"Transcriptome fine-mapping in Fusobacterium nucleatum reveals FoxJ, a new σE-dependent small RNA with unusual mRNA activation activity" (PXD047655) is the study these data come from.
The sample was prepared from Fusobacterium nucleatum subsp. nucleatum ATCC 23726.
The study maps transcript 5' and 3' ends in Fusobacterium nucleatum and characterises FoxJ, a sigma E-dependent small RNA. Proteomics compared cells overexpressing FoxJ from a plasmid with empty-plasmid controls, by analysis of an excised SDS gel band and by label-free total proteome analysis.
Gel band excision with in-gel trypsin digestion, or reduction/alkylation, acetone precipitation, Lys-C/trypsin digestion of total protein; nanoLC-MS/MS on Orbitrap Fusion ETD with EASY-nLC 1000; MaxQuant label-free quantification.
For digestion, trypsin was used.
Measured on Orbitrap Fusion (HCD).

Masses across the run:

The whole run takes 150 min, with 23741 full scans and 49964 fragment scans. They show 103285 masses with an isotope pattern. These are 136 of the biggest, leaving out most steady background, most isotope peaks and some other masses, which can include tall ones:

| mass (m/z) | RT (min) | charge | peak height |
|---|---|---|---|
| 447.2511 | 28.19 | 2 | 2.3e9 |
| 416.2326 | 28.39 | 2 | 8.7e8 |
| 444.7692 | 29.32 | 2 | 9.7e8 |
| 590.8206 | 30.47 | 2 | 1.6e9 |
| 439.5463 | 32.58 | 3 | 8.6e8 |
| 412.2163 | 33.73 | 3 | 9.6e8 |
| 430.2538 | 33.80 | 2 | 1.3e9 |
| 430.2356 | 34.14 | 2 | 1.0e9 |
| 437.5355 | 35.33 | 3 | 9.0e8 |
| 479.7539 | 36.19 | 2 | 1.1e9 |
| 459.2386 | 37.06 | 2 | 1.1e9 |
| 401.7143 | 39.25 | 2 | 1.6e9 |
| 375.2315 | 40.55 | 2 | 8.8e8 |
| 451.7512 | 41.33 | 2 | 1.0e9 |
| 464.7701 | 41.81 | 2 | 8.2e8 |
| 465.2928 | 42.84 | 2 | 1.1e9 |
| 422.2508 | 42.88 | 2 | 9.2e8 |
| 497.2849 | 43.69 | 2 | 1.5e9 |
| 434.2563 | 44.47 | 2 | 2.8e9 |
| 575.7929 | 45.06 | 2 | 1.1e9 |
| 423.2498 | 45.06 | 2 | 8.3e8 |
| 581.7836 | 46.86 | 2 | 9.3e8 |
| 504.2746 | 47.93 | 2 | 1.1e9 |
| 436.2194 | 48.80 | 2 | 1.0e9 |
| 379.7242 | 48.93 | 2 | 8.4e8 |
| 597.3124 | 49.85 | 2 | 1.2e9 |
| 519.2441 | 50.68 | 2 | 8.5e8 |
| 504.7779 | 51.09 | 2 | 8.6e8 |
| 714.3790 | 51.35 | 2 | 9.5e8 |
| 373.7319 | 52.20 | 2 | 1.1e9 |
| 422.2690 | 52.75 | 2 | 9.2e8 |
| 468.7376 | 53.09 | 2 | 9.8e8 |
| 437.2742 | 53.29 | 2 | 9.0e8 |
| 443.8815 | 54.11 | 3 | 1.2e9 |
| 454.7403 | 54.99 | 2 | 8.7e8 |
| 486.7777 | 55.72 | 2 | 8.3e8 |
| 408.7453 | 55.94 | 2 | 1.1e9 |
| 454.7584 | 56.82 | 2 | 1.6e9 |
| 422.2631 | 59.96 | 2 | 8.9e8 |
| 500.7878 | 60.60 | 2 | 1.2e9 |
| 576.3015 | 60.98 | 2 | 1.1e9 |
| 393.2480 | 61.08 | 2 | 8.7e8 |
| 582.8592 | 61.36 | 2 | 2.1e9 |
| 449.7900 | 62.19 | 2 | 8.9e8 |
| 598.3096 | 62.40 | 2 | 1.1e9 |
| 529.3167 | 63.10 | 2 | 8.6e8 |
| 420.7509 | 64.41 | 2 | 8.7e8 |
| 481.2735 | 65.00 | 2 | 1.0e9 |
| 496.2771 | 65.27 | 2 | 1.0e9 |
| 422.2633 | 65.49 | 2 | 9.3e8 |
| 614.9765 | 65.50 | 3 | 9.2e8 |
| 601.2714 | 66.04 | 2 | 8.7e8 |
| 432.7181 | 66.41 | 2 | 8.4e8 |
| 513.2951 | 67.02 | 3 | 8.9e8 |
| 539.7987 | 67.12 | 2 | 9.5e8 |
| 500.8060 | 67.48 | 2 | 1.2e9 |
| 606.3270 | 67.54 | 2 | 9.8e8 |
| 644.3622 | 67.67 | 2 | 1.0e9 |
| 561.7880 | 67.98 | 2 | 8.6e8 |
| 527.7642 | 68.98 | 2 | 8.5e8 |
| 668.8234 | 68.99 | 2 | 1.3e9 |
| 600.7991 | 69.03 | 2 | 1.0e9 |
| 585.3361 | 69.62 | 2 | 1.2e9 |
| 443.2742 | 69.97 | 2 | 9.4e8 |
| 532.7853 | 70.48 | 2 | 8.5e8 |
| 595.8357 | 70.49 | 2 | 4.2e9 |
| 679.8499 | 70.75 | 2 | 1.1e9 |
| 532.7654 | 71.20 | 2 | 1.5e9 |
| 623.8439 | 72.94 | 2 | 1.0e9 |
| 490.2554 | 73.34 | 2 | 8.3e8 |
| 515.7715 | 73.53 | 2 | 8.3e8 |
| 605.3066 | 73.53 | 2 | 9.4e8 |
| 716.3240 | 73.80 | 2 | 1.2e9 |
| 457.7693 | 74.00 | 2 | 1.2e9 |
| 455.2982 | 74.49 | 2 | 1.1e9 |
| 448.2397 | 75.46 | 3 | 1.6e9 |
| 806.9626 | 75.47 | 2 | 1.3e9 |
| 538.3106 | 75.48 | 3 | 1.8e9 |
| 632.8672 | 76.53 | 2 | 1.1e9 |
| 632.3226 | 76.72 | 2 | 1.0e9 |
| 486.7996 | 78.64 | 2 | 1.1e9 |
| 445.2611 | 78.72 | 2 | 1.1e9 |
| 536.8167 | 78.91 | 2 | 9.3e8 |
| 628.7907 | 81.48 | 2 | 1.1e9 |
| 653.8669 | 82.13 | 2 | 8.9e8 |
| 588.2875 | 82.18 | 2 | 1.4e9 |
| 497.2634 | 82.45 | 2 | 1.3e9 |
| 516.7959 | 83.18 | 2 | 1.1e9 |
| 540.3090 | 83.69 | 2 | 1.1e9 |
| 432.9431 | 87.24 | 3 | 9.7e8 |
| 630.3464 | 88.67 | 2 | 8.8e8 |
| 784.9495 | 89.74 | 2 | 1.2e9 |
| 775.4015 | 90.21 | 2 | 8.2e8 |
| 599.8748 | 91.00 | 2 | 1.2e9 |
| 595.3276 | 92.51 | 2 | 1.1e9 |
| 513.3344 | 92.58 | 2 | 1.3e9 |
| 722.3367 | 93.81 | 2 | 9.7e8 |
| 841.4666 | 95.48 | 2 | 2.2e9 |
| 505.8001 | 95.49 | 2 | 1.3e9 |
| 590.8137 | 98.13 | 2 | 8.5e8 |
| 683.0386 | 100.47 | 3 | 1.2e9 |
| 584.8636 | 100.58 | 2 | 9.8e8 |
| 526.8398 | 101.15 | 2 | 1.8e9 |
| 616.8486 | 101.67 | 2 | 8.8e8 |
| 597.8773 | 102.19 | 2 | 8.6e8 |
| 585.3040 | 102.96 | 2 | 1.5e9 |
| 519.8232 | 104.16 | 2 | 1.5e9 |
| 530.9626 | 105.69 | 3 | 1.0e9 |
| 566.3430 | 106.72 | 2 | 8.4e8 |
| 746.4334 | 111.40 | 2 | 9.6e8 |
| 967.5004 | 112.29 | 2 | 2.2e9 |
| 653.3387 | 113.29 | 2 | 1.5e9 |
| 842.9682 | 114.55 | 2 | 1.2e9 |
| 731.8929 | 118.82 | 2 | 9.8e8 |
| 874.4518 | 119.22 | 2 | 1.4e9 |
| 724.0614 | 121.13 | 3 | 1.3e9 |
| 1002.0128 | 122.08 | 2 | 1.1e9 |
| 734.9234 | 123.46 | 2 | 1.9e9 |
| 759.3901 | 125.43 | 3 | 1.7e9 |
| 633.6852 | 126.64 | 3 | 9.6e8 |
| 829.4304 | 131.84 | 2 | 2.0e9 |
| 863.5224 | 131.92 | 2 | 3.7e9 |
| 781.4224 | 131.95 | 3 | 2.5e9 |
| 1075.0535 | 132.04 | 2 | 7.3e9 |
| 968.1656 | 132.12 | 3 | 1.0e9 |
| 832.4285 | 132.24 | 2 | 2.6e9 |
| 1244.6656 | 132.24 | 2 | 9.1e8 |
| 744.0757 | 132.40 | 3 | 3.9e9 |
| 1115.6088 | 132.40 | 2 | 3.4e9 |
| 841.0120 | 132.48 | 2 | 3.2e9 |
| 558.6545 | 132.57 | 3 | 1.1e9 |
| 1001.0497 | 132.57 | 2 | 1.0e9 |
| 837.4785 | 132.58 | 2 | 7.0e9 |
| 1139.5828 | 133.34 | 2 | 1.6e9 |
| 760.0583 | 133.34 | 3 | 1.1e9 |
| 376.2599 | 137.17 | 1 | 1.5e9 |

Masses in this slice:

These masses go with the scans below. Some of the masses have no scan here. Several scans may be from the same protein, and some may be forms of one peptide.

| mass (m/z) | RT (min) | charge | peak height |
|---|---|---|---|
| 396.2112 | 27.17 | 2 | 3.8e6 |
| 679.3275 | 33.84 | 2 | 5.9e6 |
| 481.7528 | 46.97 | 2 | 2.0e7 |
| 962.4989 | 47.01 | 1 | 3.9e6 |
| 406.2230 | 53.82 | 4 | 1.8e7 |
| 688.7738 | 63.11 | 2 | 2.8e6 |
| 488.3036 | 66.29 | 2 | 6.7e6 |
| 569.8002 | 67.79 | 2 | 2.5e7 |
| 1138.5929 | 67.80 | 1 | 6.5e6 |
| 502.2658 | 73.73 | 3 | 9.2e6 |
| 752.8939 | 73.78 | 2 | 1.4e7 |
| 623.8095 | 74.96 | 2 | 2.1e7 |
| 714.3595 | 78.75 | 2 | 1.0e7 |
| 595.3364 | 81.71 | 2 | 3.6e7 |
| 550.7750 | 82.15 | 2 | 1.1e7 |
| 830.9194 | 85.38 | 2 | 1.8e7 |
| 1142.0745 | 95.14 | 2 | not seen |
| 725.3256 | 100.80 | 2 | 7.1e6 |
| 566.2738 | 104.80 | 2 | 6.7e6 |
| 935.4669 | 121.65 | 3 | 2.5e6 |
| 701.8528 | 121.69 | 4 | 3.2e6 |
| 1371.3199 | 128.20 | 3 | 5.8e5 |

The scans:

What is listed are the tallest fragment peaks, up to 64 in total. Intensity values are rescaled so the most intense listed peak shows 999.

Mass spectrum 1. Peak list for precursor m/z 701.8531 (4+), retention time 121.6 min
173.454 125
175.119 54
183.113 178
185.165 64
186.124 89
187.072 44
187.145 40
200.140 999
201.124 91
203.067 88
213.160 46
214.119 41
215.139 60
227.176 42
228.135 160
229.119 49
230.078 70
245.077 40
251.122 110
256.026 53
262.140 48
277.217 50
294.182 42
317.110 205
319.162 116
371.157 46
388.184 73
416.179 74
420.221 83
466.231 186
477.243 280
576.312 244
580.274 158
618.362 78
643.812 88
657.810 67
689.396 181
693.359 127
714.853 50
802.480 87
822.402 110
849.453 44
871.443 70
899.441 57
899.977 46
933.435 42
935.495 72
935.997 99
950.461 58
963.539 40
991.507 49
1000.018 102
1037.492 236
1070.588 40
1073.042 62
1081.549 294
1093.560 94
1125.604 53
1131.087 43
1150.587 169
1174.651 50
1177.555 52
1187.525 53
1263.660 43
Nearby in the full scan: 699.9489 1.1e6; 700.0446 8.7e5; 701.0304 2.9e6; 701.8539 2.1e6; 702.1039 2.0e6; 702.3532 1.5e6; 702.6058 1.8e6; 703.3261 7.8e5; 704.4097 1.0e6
Peak assignments: 262.140 = y2 +DK, 319.162 = y3 +G, 466.231 = y4 +F, 580.274 = y5 +N, 693.359 = y6 +L, 822.402 = y7 +E, 950.461 = y8 +Q, 1037.492 = y9 +S, 1150.587 = y10 +L, 1263.660 = y11 +L, 899.977 = y15^2, 935.495 = y16^2 +A, 1000.018 = y17^2 +E, 1081.549 = y18^2 +Y, 1131.087 = y19^2 +V, 228.135 = b2 +NI, 933.435 = y8-17, 991.507 = y17-17^2, 1073.042 = y18-17^2, 200.140 = a2, 183.113 = internal IS-18, 186.124 = internal NV-28, 201.124 = internal IS, 203.067 = internal SD, 214.119 = internal NV, 227.176 = internal LL, 230.078 = internal DN, 317.110 = internal SDN, 416.179 = internal SDNV, 935.997 = y16^2+i
Top candidate: NISDNVYEAIREHLLSQELNFGDK (confidence 99%)
Protein: Transcriptional regulator, GntR family (HMPREF0397_0649, D5RBR4)

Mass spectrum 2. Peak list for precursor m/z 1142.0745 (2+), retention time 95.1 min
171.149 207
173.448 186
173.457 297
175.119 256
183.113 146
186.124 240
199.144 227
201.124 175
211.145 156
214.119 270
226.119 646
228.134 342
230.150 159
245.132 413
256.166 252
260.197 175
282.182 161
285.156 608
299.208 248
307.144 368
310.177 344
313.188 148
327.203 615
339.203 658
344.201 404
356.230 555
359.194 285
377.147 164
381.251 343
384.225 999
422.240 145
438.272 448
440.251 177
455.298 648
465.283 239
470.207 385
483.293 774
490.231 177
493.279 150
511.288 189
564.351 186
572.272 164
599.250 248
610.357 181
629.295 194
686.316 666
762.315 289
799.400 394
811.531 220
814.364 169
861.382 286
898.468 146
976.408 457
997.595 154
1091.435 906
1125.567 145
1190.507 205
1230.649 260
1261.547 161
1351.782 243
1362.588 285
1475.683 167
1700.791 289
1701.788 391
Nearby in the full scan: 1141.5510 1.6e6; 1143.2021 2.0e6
Peak assignments: no assignments
Top candidate: none found

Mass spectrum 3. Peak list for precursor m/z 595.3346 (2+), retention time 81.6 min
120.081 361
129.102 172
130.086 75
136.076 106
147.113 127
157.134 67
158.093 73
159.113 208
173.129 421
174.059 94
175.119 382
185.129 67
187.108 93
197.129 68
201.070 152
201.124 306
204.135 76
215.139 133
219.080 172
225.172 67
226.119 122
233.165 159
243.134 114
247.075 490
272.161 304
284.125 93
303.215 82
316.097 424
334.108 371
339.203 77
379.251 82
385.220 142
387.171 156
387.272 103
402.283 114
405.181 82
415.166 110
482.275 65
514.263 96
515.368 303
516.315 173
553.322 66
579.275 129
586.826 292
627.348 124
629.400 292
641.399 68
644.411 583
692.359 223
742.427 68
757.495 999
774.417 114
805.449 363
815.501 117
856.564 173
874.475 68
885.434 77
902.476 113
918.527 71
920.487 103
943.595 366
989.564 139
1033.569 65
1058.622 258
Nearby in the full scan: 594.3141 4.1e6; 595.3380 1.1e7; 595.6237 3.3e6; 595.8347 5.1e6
Peak assignments: 175.119 = y1 +R, 920.487 = y7, 1033.569 = y8 +I, 385.220 = b3 +RID, 514.263 = b4 +E, 627.348 = b5 +I, 774.417 = b6 +F, 902.476 = b7 +Q, 158.093 = y1-17, 874.475 = a7, 586.826 = p-17^2, 120.081 = F immonium
Top candidate: RIDEIFQIR (confidence 90%)
Protein: Transcriptional regulator, GntR family (HMPREF0397_0649, D5RBR4)
Further peaks fit a co-eluting peptide: MDSVLELVRK (2+, m/z 595.33): 147.113 = y1, 247.075 = b2, 303.215 = y2, 334.108 = b3, 402.283 = y3, 515.368 = y4, 644.411 = y5, 757.495 = y6, 856.564 = y7, 943.595 = y8, 1058.622 = y9

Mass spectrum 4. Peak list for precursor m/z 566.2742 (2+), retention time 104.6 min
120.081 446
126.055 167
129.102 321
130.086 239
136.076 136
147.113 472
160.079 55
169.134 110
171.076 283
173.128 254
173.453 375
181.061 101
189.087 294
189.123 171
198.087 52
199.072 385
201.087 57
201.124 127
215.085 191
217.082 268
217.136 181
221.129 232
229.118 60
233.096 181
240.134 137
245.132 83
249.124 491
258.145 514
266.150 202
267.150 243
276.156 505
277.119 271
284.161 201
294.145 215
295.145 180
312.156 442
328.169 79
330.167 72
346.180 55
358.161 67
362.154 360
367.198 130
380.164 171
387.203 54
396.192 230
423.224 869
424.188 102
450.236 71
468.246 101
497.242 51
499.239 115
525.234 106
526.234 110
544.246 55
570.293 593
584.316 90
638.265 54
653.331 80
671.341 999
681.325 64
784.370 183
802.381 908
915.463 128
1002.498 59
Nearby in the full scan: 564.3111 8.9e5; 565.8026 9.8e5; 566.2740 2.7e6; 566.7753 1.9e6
Peak assignments: 147.113 = y1 +K, 276.156 = y2 +E, 423.224 = y3 +F, 570.293 = y4 +F, 671.341 = y5 +T, 802.381 = y6 +M, 915.463 = y7 +I, 1002.498 = y8 +S, 217.082 = b2 +ES, 330.167 = b3 +I, 129.102 = y1-18, 130.086 = y1-17, 258.145 = y2-18, 653.331 = y5-18, 784.370 = y6-18, 199.072 = b2-18, 312.156 = b3-18, 544.246 = b5-18, 189.087 = a2, 173.128 = internal SI-28, 201.124 = internal SI, 215.085 = internal MT-18, 217.136 = internal IM-28, 221.129 = internal TF-28, 233.096 = internal MT, 245.132 = internal IM, 249.124 = internal TF, 267.150 = internal FF-28, 277.119 = internal FE, 295.145 = internal FF, 328.169 = internal IMT-18, 346.180 = internal IMT, 362.154 = internal MTF-18, 380.164 = internal MTF, 396.192 = internal TFF, 424.188 = internal FFE, 525.234 = internal TFFE, 120.081 = F immonium
Top candidate: ESIMTFFEK (confidence 99%)
Protein: Transcriptional regulator, GntR family (HMPREF0397_0649, D5RBR4)

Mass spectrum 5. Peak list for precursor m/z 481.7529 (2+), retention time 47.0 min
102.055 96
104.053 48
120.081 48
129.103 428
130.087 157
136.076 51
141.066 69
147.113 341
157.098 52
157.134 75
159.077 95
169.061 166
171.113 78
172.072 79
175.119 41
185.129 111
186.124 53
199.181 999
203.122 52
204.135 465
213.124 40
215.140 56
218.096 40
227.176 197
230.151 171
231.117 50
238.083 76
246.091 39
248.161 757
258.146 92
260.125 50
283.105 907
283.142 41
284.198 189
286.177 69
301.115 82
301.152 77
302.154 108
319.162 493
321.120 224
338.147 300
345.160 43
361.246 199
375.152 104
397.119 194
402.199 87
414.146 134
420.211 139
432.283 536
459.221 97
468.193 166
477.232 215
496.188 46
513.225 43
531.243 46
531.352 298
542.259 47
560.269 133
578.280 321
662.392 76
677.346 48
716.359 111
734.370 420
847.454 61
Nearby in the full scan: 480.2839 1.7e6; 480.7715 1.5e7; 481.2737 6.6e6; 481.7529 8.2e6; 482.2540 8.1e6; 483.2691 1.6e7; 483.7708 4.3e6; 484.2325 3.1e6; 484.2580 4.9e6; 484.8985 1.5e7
Peak assignments: 147.113 = y1 +K, 248.161 = y2 +T, 361.246 = y3 +I, 432.283 = y4 +A, 531.352 = y5 +V, 662.392 = y6 +M, 301.115 = b3 +EGN, 129.103 = y1-18, 130.087 = y1-17, 230.151 = y2-18, 169.061 = b2-18, 283.105 = b3-18, 414.146 = b4-18, 102.055 = a1, 159.077 = a2, 284.198 = internal VAI, 286.177 = internal AIT, 302.154 = internal MVA, 345.160 = internal NMV, 104.053 = M immonium
Top candidate: EGNMVAITK (confidence 99%)
Protein: Glutathione hydrolase proenzyme (ggt, D5REI2)

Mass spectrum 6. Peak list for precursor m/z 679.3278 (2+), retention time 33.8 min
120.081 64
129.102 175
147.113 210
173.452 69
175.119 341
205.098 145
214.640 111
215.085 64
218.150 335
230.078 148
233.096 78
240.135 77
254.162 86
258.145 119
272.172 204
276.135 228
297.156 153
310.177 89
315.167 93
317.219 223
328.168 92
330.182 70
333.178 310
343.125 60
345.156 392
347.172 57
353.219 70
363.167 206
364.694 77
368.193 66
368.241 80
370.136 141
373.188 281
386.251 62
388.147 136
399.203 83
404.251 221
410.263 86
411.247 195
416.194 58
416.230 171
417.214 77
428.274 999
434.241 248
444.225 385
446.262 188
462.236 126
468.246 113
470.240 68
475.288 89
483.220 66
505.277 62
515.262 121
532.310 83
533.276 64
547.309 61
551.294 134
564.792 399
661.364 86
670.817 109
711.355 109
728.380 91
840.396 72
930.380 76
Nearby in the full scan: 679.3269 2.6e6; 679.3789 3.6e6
Peak assignments: 175.119 = y1 +R, 428.274 = y3 +PR, 728.380 = y7, 364.694 = y7^2, 564.792 = y11^2, 230.078 = b2 +ND, 388.147 = b4 +GT, 930.380 = b10, 410.263 = y3-18, 411.247 = y3-17, 711.355 = y7-17, 840.396 = y8-17, 370.136 = b4-18, 483.220 = b5-18, 670.817 = p-17^2
Top candidate: NDGTLEGGADPRR (confidence 90%)
Protein: Glutathione hydrolase proenzyme (ggt, D5REI2)

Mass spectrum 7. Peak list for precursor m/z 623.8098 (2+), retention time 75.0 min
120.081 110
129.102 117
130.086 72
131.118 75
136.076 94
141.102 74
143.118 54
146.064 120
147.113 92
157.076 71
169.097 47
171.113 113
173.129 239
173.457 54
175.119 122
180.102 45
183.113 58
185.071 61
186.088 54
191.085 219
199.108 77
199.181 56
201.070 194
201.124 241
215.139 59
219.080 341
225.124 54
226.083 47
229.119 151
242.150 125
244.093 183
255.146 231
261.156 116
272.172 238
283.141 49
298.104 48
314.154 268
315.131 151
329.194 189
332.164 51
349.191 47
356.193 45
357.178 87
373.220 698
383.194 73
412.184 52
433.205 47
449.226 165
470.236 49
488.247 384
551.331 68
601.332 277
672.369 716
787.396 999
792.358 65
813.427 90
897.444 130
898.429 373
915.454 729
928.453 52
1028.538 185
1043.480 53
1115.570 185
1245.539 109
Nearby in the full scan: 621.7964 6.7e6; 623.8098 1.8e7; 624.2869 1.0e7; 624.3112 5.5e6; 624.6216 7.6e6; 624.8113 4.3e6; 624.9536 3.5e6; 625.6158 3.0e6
Peak assignments: 175.119 = y1 +R, 272.172 = y2 +P, 373.220 = y3 +T, 488.247 = y4 +D, 601.332 = y5 +I, 672.369 = y6 +A, 787.396 = y7 +D, 915.454 = y8 +Q, 1028.538 = y9 +I, 1115.570 = y10 +S, 219.080 = b2 +MS, 332.164 = b3 +I, 255.146 = y2-17, 356.193 = y3-17, 470.236 = y4-18, 897.444 = y8-18, 898.429 = y8-17, 449.226 = y8-18^2, 201.070 = b2-18, 314.154 = b3-18, 191.085 = a2, 173.129 = internal SI-28, 183.113 = internal SI-18, 201.124 = internal SI, 229.119 = internal ID, 242.150 = internal IQ, 244.093 = internal QD, 315.131 = internal QDA, 357.178 = internal IQD
Top candidate: MSIQDAIDTPR (confidence 99%)
Protein: Glutathione hydrolase proenzyme (ggt, D5REI2)
Further peaks fit a co-eluting peptide: TPANEISDDDFDRFTK (3+, m/z 624.29): 147.113 = y1, 199.108 = b2, 551.331 = y4, 813.427 = y6, 928.453 = y7, 1043.480 = y8, 1245.539 = y10

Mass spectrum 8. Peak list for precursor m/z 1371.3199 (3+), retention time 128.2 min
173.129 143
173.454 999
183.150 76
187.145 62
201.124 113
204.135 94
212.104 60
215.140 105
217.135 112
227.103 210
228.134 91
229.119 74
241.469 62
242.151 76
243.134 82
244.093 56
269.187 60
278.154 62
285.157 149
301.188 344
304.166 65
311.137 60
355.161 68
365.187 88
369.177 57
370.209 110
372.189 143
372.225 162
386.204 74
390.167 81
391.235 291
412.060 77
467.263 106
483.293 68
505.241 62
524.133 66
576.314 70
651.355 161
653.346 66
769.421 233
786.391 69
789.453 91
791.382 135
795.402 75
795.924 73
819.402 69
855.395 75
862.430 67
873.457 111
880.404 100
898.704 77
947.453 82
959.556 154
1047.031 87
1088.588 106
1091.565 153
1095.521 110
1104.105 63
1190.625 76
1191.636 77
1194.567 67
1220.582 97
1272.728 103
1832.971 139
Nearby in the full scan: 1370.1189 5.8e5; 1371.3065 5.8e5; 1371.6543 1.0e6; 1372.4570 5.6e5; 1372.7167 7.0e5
Peak assignments: 204.135 = y2 +GK, 301.188 = y3 +P, 372.225 = y4 +A, 769.421 = y8, 1091.565 = y12, 1190.625 = y13 +V, 201.124 = b2 +TV, 372.189 = b4 +NG, 355.161 = b4-17, 467.263 = b5-18, 173.129 = a2, 228.134 = internal VGA, 285.157 = internal NGL, 304.166 = internal GFV, 1191.636 = y13+i
Top candidate: TVNGLFGNSVVVDGYGFVMNNEMDDFVVGAGHPNSVAPGK via the M+1 peak (confidence 55%)
Protein: Glutathione hydrolase proenzyme (ggt, D5REI2), if the peptide is right

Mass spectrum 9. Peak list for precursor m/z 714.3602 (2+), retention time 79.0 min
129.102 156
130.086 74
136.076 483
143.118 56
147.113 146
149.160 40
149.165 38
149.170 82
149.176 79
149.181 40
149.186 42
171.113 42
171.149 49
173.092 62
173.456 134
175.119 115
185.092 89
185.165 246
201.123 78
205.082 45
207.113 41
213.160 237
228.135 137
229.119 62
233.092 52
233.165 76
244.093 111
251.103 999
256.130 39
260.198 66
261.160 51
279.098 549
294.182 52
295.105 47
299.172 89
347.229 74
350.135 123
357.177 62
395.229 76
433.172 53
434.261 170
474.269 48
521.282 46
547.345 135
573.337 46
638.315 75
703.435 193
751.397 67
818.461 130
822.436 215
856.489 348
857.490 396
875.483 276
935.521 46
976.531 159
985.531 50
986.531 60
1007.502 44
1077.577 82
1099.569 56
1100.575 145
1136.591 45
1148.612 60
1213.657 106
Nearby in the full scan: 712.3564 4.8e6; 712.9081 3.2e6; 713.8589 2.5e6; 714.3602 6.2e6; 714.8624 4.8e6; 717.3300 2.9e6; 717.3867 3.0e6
Peak assignments: 147.113 = y1 +K, 294.182 = y2 +F, 395.229 = y3 +T, 638.315 = y5 +NE, 751.397 = y6 +L, 822.436 = y7 +A, 935.521 = y8 +I, 1136.591 = y10 +SN, 129.102 = y1-18, 130.086 = y1-17, 136.076 = Y immonium
Top candidate: GAYSNIALNETFK (confidence 98%)
Protein: 16S rRNA (cytosine(967)-C(5))-methyltransferase (sun, D5RA81)
Further peaks fit a co-eluting peptide: DYATTGDGVLSSLK (2+, m/z 713.86): 260.198 = y2, 279.098 = b2, 347.229 = y3, 350.135 = b3, 434.261 = y4, 547.345 = y5, 703.435 = y7, 818.461 = y8, 875.483 = y9, 976.531 = y10, 1077.577 = y11, 1148.612 = y12

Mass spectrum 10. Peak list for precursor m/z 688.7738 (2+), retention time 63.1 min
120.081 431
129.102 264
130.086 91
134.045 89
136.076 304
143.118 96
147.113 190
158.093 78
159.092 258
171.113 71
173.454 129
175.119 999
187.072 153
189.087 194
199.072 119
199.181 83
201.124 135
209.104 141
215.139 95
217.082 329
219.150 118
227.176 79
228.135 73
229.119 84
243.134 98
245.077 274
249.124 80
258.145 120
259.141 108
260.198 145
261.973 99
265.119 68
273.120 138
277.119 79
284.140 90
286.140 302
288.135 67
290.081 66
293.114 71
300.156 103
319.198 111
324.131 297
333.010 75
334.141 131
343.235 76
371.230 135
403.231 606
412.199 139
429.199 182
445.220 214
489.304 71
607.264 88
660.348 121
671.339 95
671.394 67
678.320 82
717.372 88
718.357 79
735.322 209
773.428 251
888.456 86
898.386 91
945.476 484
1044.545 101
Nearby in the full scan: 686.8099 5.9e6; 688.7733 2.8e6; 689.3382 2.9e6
Peak assignments: 134.045 = y1 +D, 209.104 = b2 +AH, 324.131 = b3 +D, 607.264 = b5 +PW, 735.322 = b6 +Q, 898.386 = b7 +Y, 245.077 = y2-18, 136.076 = Y immonium, 159.092 = W immonium
Top candidate: AHDPWQYESED (confidence 85%)
Protein: Glutathione hydrolase proenzyme (ggt, D5REI2)

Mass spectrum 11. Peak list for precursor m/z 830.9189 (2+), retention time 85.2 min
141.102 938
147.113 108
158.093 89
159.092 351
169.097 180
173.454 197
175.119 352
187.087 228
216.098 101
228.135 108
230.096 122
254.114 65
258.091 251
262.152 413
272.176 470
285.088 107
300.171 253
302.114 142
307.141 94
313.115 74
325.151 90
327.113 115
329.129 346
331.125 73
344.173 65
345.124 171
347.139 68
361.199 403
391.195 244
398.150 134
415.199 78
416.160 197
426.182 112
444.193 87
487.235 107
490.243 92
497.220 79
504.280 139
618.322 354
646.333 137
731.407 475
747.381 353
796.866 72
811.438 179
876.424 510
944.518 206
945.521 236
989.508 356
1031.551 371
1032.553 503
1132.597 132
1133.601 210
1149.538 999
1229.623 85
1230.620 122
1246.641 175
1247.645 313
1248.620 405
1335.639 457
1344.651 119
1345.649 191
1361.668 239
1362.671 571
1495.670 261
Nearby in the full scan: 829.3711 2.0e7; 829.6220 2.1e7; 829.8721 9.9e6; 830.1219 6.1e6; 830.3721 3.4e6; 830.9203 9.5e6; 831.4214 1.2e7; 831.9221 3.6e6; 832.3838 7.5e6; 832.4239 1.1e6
Peak assignments: 175.119 = y1 +R, 262.152 = y2 +S, 391.195 = y3 +E, 504.280 = y4 +I, 618.322 = y5 +N, 731.407 = y6 +I, 944.518 = y8 +NV, 1031.551 = y9 +S, 1132.597 = y10 +T, 1246.641 = y11 +N, 1361.668 = y12 +D, 300.171 = b2 +LW, 415.199 = b3 +D, 158.093 = y1-17, 1229.623 = y11-17, 1344.651 = y12-17, 272.176 = a2, 313.115 = internal DNT-18, 331.125 = internal DNT, 416.160 = internal WDN, 159.092 = W immonium, 945.521 = y8+i, 1230.620 = y11-17+i, 1345.649 = y12-17+i
Top candidate: LWDNTSNVINIESR (confidence 99%)
Protein: Glutathione hydrolase proenzyme (ggt, D5REI2)

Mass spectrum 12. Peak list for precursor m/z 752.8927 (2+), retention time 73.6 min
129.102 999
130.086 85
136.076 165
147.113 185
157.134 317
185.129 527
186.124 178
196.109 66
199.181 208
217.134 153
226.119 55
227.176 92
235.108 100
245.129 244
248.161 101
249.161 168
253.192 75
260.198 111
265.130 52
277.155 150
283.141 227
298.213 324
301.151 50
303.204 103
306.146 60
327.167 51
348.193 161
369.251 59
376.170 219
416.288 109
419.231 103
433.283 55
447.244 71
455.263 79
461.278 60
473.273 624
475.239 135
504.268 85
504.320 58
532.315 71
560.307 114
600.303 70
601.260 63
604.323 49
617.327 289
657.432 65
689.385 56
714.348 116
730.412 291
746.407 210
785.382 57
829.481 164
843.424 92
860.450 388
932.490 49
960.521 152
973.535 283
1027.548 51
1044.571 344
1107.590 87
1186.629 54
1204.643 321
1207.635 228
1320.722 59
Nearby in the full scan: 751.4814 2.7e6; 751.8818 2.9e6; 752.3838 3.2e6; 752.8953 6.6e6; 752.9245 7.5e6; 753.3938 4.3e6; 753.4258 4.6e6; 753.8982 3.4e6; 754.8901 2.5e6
Peak assignments: 147.113 = y1 +K, 248.161 = y2 +T, 473.273 = y5 +PGA, 560.307 = y6 +S, 617.327 = y7 +G, 730.412 = y8 +L, 829.481 = y9 +V, 960.521 = y10 +M, 1107.590 = y11 +F, 1204.643 = y12 +P, 301.151 = b3 +DGK, 129.102 = y1-18, 130.086 = y1-17, 455.263 = y5-18, 600.303 = y7-17, 1186.629 = y12-18, 283.141 = b3-18, 226.119 = internal PGA, 327.167 = internal PGAT, 376.170 = internal PFM, 475.239 = internal PFMV
Top candidate: DGKPFMVLGSPGATK (confidence 99%)
Protein: Glutathione hydrolase proenzyme (ggt, D5REI2)
Further peaks fit a co-eluting peptide: ALLYAINGGKDELK (2+, m/z 752.93): 185.129 = b2, 260.198 = y2, 298.213 = b3, 461.278 = b4, 504.268 = y4, 532.315 = b5, 689.385 = y6, 746.407 = y7, 860.450 = y8, 973.535 = y9, 1044.571 = y10, 1207.635 = y11, 1320.722 = y12

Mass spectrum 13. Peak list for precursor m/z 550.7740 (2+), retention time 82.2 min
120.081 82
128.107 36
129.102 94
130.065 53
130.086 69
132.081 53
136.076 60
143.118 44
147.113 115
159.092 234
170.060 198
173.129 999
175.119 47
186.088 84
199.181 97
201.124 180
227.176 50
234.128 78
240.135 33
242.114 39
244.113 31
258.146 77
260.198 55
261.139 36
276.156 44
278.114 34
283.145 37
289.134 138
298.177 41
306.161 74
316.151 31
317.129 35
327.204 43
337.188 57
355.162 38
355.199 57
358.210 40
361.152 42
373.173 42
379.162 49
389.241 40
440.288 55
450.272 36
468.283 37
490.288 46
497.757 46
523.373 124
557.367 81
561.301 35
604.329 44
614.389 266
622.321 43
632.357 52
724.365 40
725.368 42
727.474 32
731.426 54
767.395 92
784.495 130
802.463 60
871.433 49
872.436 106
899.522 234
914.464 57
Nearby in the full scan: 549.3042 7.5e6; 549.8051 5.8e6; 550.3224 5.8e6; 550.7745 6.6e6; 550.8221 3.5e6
Peak assignments: 147.113 = y1 +K, 276.156 = y2 +E, 389.241 = y3 +L, 490.288 = y4 +T, 604.329 = y5 +N, 767.395 = y6 +Y, 914.464 = y7 +F, 129.102 = y1-18, 130.086 = y1-17, 258.146 = y2-18, 306.161 = a2, 120.081 = F immonium, 136.076 = Y immonium, 159.092 = W immonium
Top candidate: WFYNTLEK (confidence 99%)
Protein: 16S rRNA (cytosine(967)-C(5))-methyltransferase (sun, D5RA81)
Further peaks fit a co-eluting peptide: SIDGIGPSLIK (2+, m/z 550.32): 201.124 = b2, 260.198 = y2, 316.151 = b3, 373.173 = b4, 557.367 = y5, 614.389 = y6, 727.474 = y7, 784.495 = y8, 899.522 = y9

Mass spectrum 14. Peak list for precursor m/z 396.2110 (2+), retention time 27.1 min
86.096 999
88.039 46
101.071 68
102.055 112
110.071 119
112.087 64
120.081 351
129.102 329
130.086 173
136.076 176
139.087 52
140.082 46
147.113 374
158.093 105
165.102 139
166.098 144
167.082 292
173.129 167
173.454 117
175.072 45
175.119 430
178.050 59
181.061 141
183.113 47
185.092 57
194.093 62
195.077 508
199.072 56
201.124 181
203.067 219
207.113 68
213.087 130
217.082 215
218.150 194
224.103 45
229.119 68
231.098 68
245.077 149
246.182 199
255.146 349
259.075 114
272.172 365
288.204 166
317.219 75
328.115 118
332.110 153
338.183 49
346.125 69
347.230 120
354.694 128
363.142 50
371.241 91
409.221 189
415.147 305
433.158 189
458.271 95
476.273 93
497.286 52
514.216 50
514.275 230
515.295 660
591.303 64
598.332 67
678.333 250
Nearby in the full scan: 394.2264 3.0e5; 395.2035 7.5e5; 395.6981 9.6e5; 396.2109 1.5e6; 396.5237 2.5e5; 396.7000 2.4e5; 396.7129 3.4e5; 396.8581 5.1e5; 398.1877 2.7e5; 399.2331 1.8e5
Peak assignments: 147.113 = y1 +K, 246.182 = y2 +V, 347.230 = y3 +T, 476.273 = y4 +E, 591.303 = y5 +D, 678.333 = y6 +S, 201.124 = b2 +IS, 129.102 = y1-18, 130.086 = y1-17, 183.113 = b2-18, 173.129 = a2, 328.115 = internal DET-18, 332.110 = internal SDE, 346.125 = internal DET, 433.158 = internal SDET, 86.096 = L/I immonium, 88.039 = D immonium, 102.055 = E immonium
Top candidate: ISDETVK (confidence 99%)
Protein: Glutathione hydrolase proenzyme (ggt, D5REI2)

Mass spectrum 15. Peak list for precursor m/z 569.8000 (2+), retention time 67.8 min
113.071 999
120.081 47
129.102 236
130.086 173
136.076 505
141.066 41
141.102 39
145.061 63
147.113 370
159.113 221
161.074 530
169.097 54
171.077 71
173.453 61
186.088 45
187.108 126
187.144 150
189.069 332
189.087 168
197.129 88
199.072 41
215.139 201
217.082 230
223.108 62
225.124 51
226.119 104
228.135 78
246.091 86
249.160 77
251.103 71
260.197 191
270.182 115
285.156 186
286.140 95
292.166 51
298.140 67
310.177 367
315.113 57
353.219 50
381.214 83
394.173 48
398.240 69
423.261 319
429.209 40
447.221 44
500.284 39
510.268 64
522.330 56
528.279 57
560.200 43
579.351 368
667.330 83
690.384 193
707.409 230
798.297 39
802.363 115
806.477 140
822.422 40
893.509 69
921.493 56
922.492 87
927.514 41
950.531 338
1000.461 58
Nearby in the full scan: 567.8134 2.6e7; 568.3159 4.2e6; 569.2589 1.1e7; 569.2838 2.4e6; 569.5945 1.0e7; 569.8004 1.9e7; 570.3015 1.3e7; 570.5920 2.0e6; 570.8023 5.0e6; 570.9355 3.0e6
Peak assignments: 147.113 = y1 +K, 310.177 = y2 +Y, 423.261 = y3 +L, 522.330 = y4 +V, 579.351 = y5 +G, 707.409 = y6 +Q, 806.477 = y7 +V, 893.509 = y8 +S, 950.531 = y9 +G, 189.069 = b2 +GM, 246.091 = b3 +G, 129.102 = y1-18, 130.086 = y1-17, 292.166 = y2-18, 690.384 = y6-17, 315.113 = b4-18, 161.074 = a2, 145.061 = internal GS, 159.113 = internal SV-28, 169.097 = internal SV-18, 186.088 = internal QG, 187.108 = internal SV, 228.135 = internal VQ, 270.182 = internal GVL, 285.156 = internal VQG, 398.240 = internal QGVL, 136.076 = Y immonium
Top candidate: GMGSVQGVLYK (confidence 99%)
Protein: Glutathione hydrolase proenzyme (ggt, D5REI2)

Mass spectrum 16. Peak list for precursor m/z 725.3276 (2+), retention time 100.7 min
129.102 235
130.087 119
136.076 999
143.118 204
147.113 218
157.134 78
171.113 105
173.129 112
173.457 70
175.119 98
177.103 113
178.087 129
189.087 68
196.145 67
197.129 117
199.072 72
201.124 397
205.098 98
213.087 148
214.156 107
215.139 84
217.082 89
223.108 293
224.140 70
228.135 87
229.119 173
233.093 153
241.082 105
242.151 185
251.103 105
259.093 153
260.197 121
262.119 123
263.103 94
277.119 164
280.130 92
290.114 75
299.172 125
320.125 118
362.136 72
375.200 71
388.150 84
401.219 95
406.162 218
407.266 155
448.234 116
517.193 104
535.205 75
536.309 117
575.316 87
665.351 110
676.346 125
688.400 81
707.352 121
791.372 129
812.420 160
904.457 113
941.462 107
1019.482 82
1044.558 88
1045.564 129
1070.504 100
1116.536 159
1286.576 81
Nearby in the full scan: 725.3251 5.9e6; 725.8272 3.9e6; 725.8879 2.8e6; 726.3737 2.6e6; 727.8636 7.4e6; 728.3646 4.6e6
Peak assignments: 147.113 = y1 +K, 260.197 = y2 +L, 407.266 = y3 +F, 536.309 = y4 +E, 665.351 = y5 +E, 812.420 = y6 +F, 941.462 = y7 +E, 1070.504 = y8 +E, 1286.576 = y10 +SE, 251.103 = b2 +YS, 129.102 = y1-18, 130.087 = y1-17, 233.093 = b2-18, 362.136 = b3-18, 223.108 = a2, 388.150 = internal EEF-18, 406.162 = internal EEF, 535.205 = internal EEEF, 136.076 = Y immonium
Top candidate: YSEEEFEEFLK (confidence 99%)
Protein: 16S rRNA (cytosine(967)-C(5))-methyltransferase (sun, D5RA81)

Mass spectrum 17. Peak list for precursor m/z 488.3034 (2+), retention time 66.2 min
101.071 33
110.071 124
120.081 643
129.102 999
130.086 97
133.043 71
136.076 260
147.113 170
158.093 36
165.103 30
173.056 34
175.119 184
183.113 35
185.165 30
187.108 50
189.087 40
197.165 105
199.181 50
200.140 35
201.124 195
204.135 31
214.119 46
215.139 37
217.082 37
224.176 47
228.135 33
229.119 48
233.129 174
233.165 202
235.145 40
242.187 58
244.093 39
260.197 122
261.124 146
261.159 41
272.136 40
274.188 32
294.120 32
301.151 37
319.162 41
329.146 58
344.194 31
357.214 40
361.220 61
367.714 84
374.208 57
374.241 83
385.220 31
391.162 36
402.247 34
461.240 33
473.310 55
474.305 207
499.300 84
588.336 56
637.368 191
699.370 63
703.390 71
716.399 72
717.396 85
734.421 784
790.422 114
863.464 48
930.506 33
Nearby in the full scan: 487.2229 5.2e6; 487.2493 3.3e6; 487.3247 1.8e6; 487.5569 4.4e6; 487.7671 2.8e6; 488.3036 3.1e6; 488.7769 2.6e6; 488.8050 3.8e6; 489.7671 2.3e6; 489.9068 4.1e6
Peak assignments: 175.119 = y1 +R, 274.188 = y2 +V, 361.220 = y3 +S, 474.305 = y4 +L, 637.368 = y5 +Y, 734.421 = y6 +P, 367.714 = y6^2, 242.187 = b2 +KI, 158.093 = y1-17, 344.194 = y3-17, 717.396 = y6-17, 224.176 = b2-18, 374.208 = internal IPY, 461.240 = internal PYLS, 136.076 = Y immonium
Top candidate: KIPYLSVR (confidence 99%)
Protein: 16S rRNA (cytosine(967)-C(5))-methyltransferase (sun, D5RA81)

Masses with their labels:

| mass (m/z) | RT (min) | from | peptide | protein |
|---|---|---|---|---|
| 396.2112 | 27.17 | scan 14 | ISDETVK | ggt |
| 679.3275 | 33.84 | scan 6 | NDGTLEGGADPRR | ggt |
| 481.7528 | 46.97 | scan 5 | EGNMVAITK | ggt |
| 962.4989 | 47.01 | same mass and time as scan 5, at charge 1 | EGNMVAITK | ggt |
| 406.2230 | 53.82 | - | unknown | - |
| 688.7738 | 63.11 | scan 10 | AHDPWQYESED | ggt |
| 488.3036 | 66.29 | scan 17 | KIPYLSVR | sun |
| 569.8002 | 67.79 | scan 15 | GMGSVQGVLYK | ggt |
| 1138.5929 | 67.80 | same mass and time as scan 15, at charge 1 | GMGSVQGVLYK | ggt |
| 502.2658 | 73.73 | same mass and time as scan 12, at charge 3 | DGKPFMVLGSPGATK | ggt |
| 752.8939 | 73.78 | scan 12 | DGKPFMVLGSPGATK | ggt |
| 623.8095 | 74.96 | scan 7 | MSIQDAIDTPR | ggt |
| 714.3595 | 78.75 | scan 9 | GAYSNIALNETFK | sun |
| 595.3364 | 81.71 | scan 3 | RIDEIFQIR | Transcriptional regulator, GntR family (D5RBR4) |
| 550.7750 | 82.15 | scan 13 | WFYNTLEK | sun |
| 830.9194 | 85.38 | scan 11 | LWDNTSNVINIESR | ggt |
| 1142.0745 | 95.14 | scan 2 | unknown | - |
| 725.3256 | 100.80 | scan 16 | YSEEEFEEFLK | sun |
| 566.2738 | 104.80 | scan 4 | ESIMTFFEK | Transcriptional regulator, GntR family (D5RBR4) |
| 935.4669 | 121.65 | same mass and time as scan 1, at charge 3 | NISDNVYEAIREHLLSQELNFGDK | Transcriptional regulator, GntR family (D5RBR4) |
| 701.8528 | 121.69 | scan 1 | NISDNVYEAIREHLLSQELNFGDK | Transcriptional regulator, GntR family (D5RBR4) |
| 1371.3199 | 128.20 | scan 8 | TVNGLFGNSVVVDGYGFVMNNEMDDFVVGAGHPNSVAPGK via the M+1 peak (uncertain) | ggt, if the peptide is right |

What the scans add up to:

- Scans 1, 3 and 4: 3 peptides of Transcriptional regulator, GntR family (HMPREF0397_0649, D5RBR4). These scans cover residues 7-30, 77-85 and 205-213 of its 218 residues.
- Scans 5, 6, 7, 10, 11, 12, 14 and 15: 8 peptides of Glutathione hydrolase proenzyme (ggt, D5REI2). These scans cover residues 387-397, 407-415, 469-483, 500-531 and 549-572 of its 579 residues. Scan 8 may belong here too.
- Scans 9, 13, 16 and 17: 4 peptides of 16S rRNA (cytosine(967)-C(5))-methyltransferase (sun, D5RA81). These scans cover residues 17-29, 145-152, 168-175 and 181-191 of its 435 residues.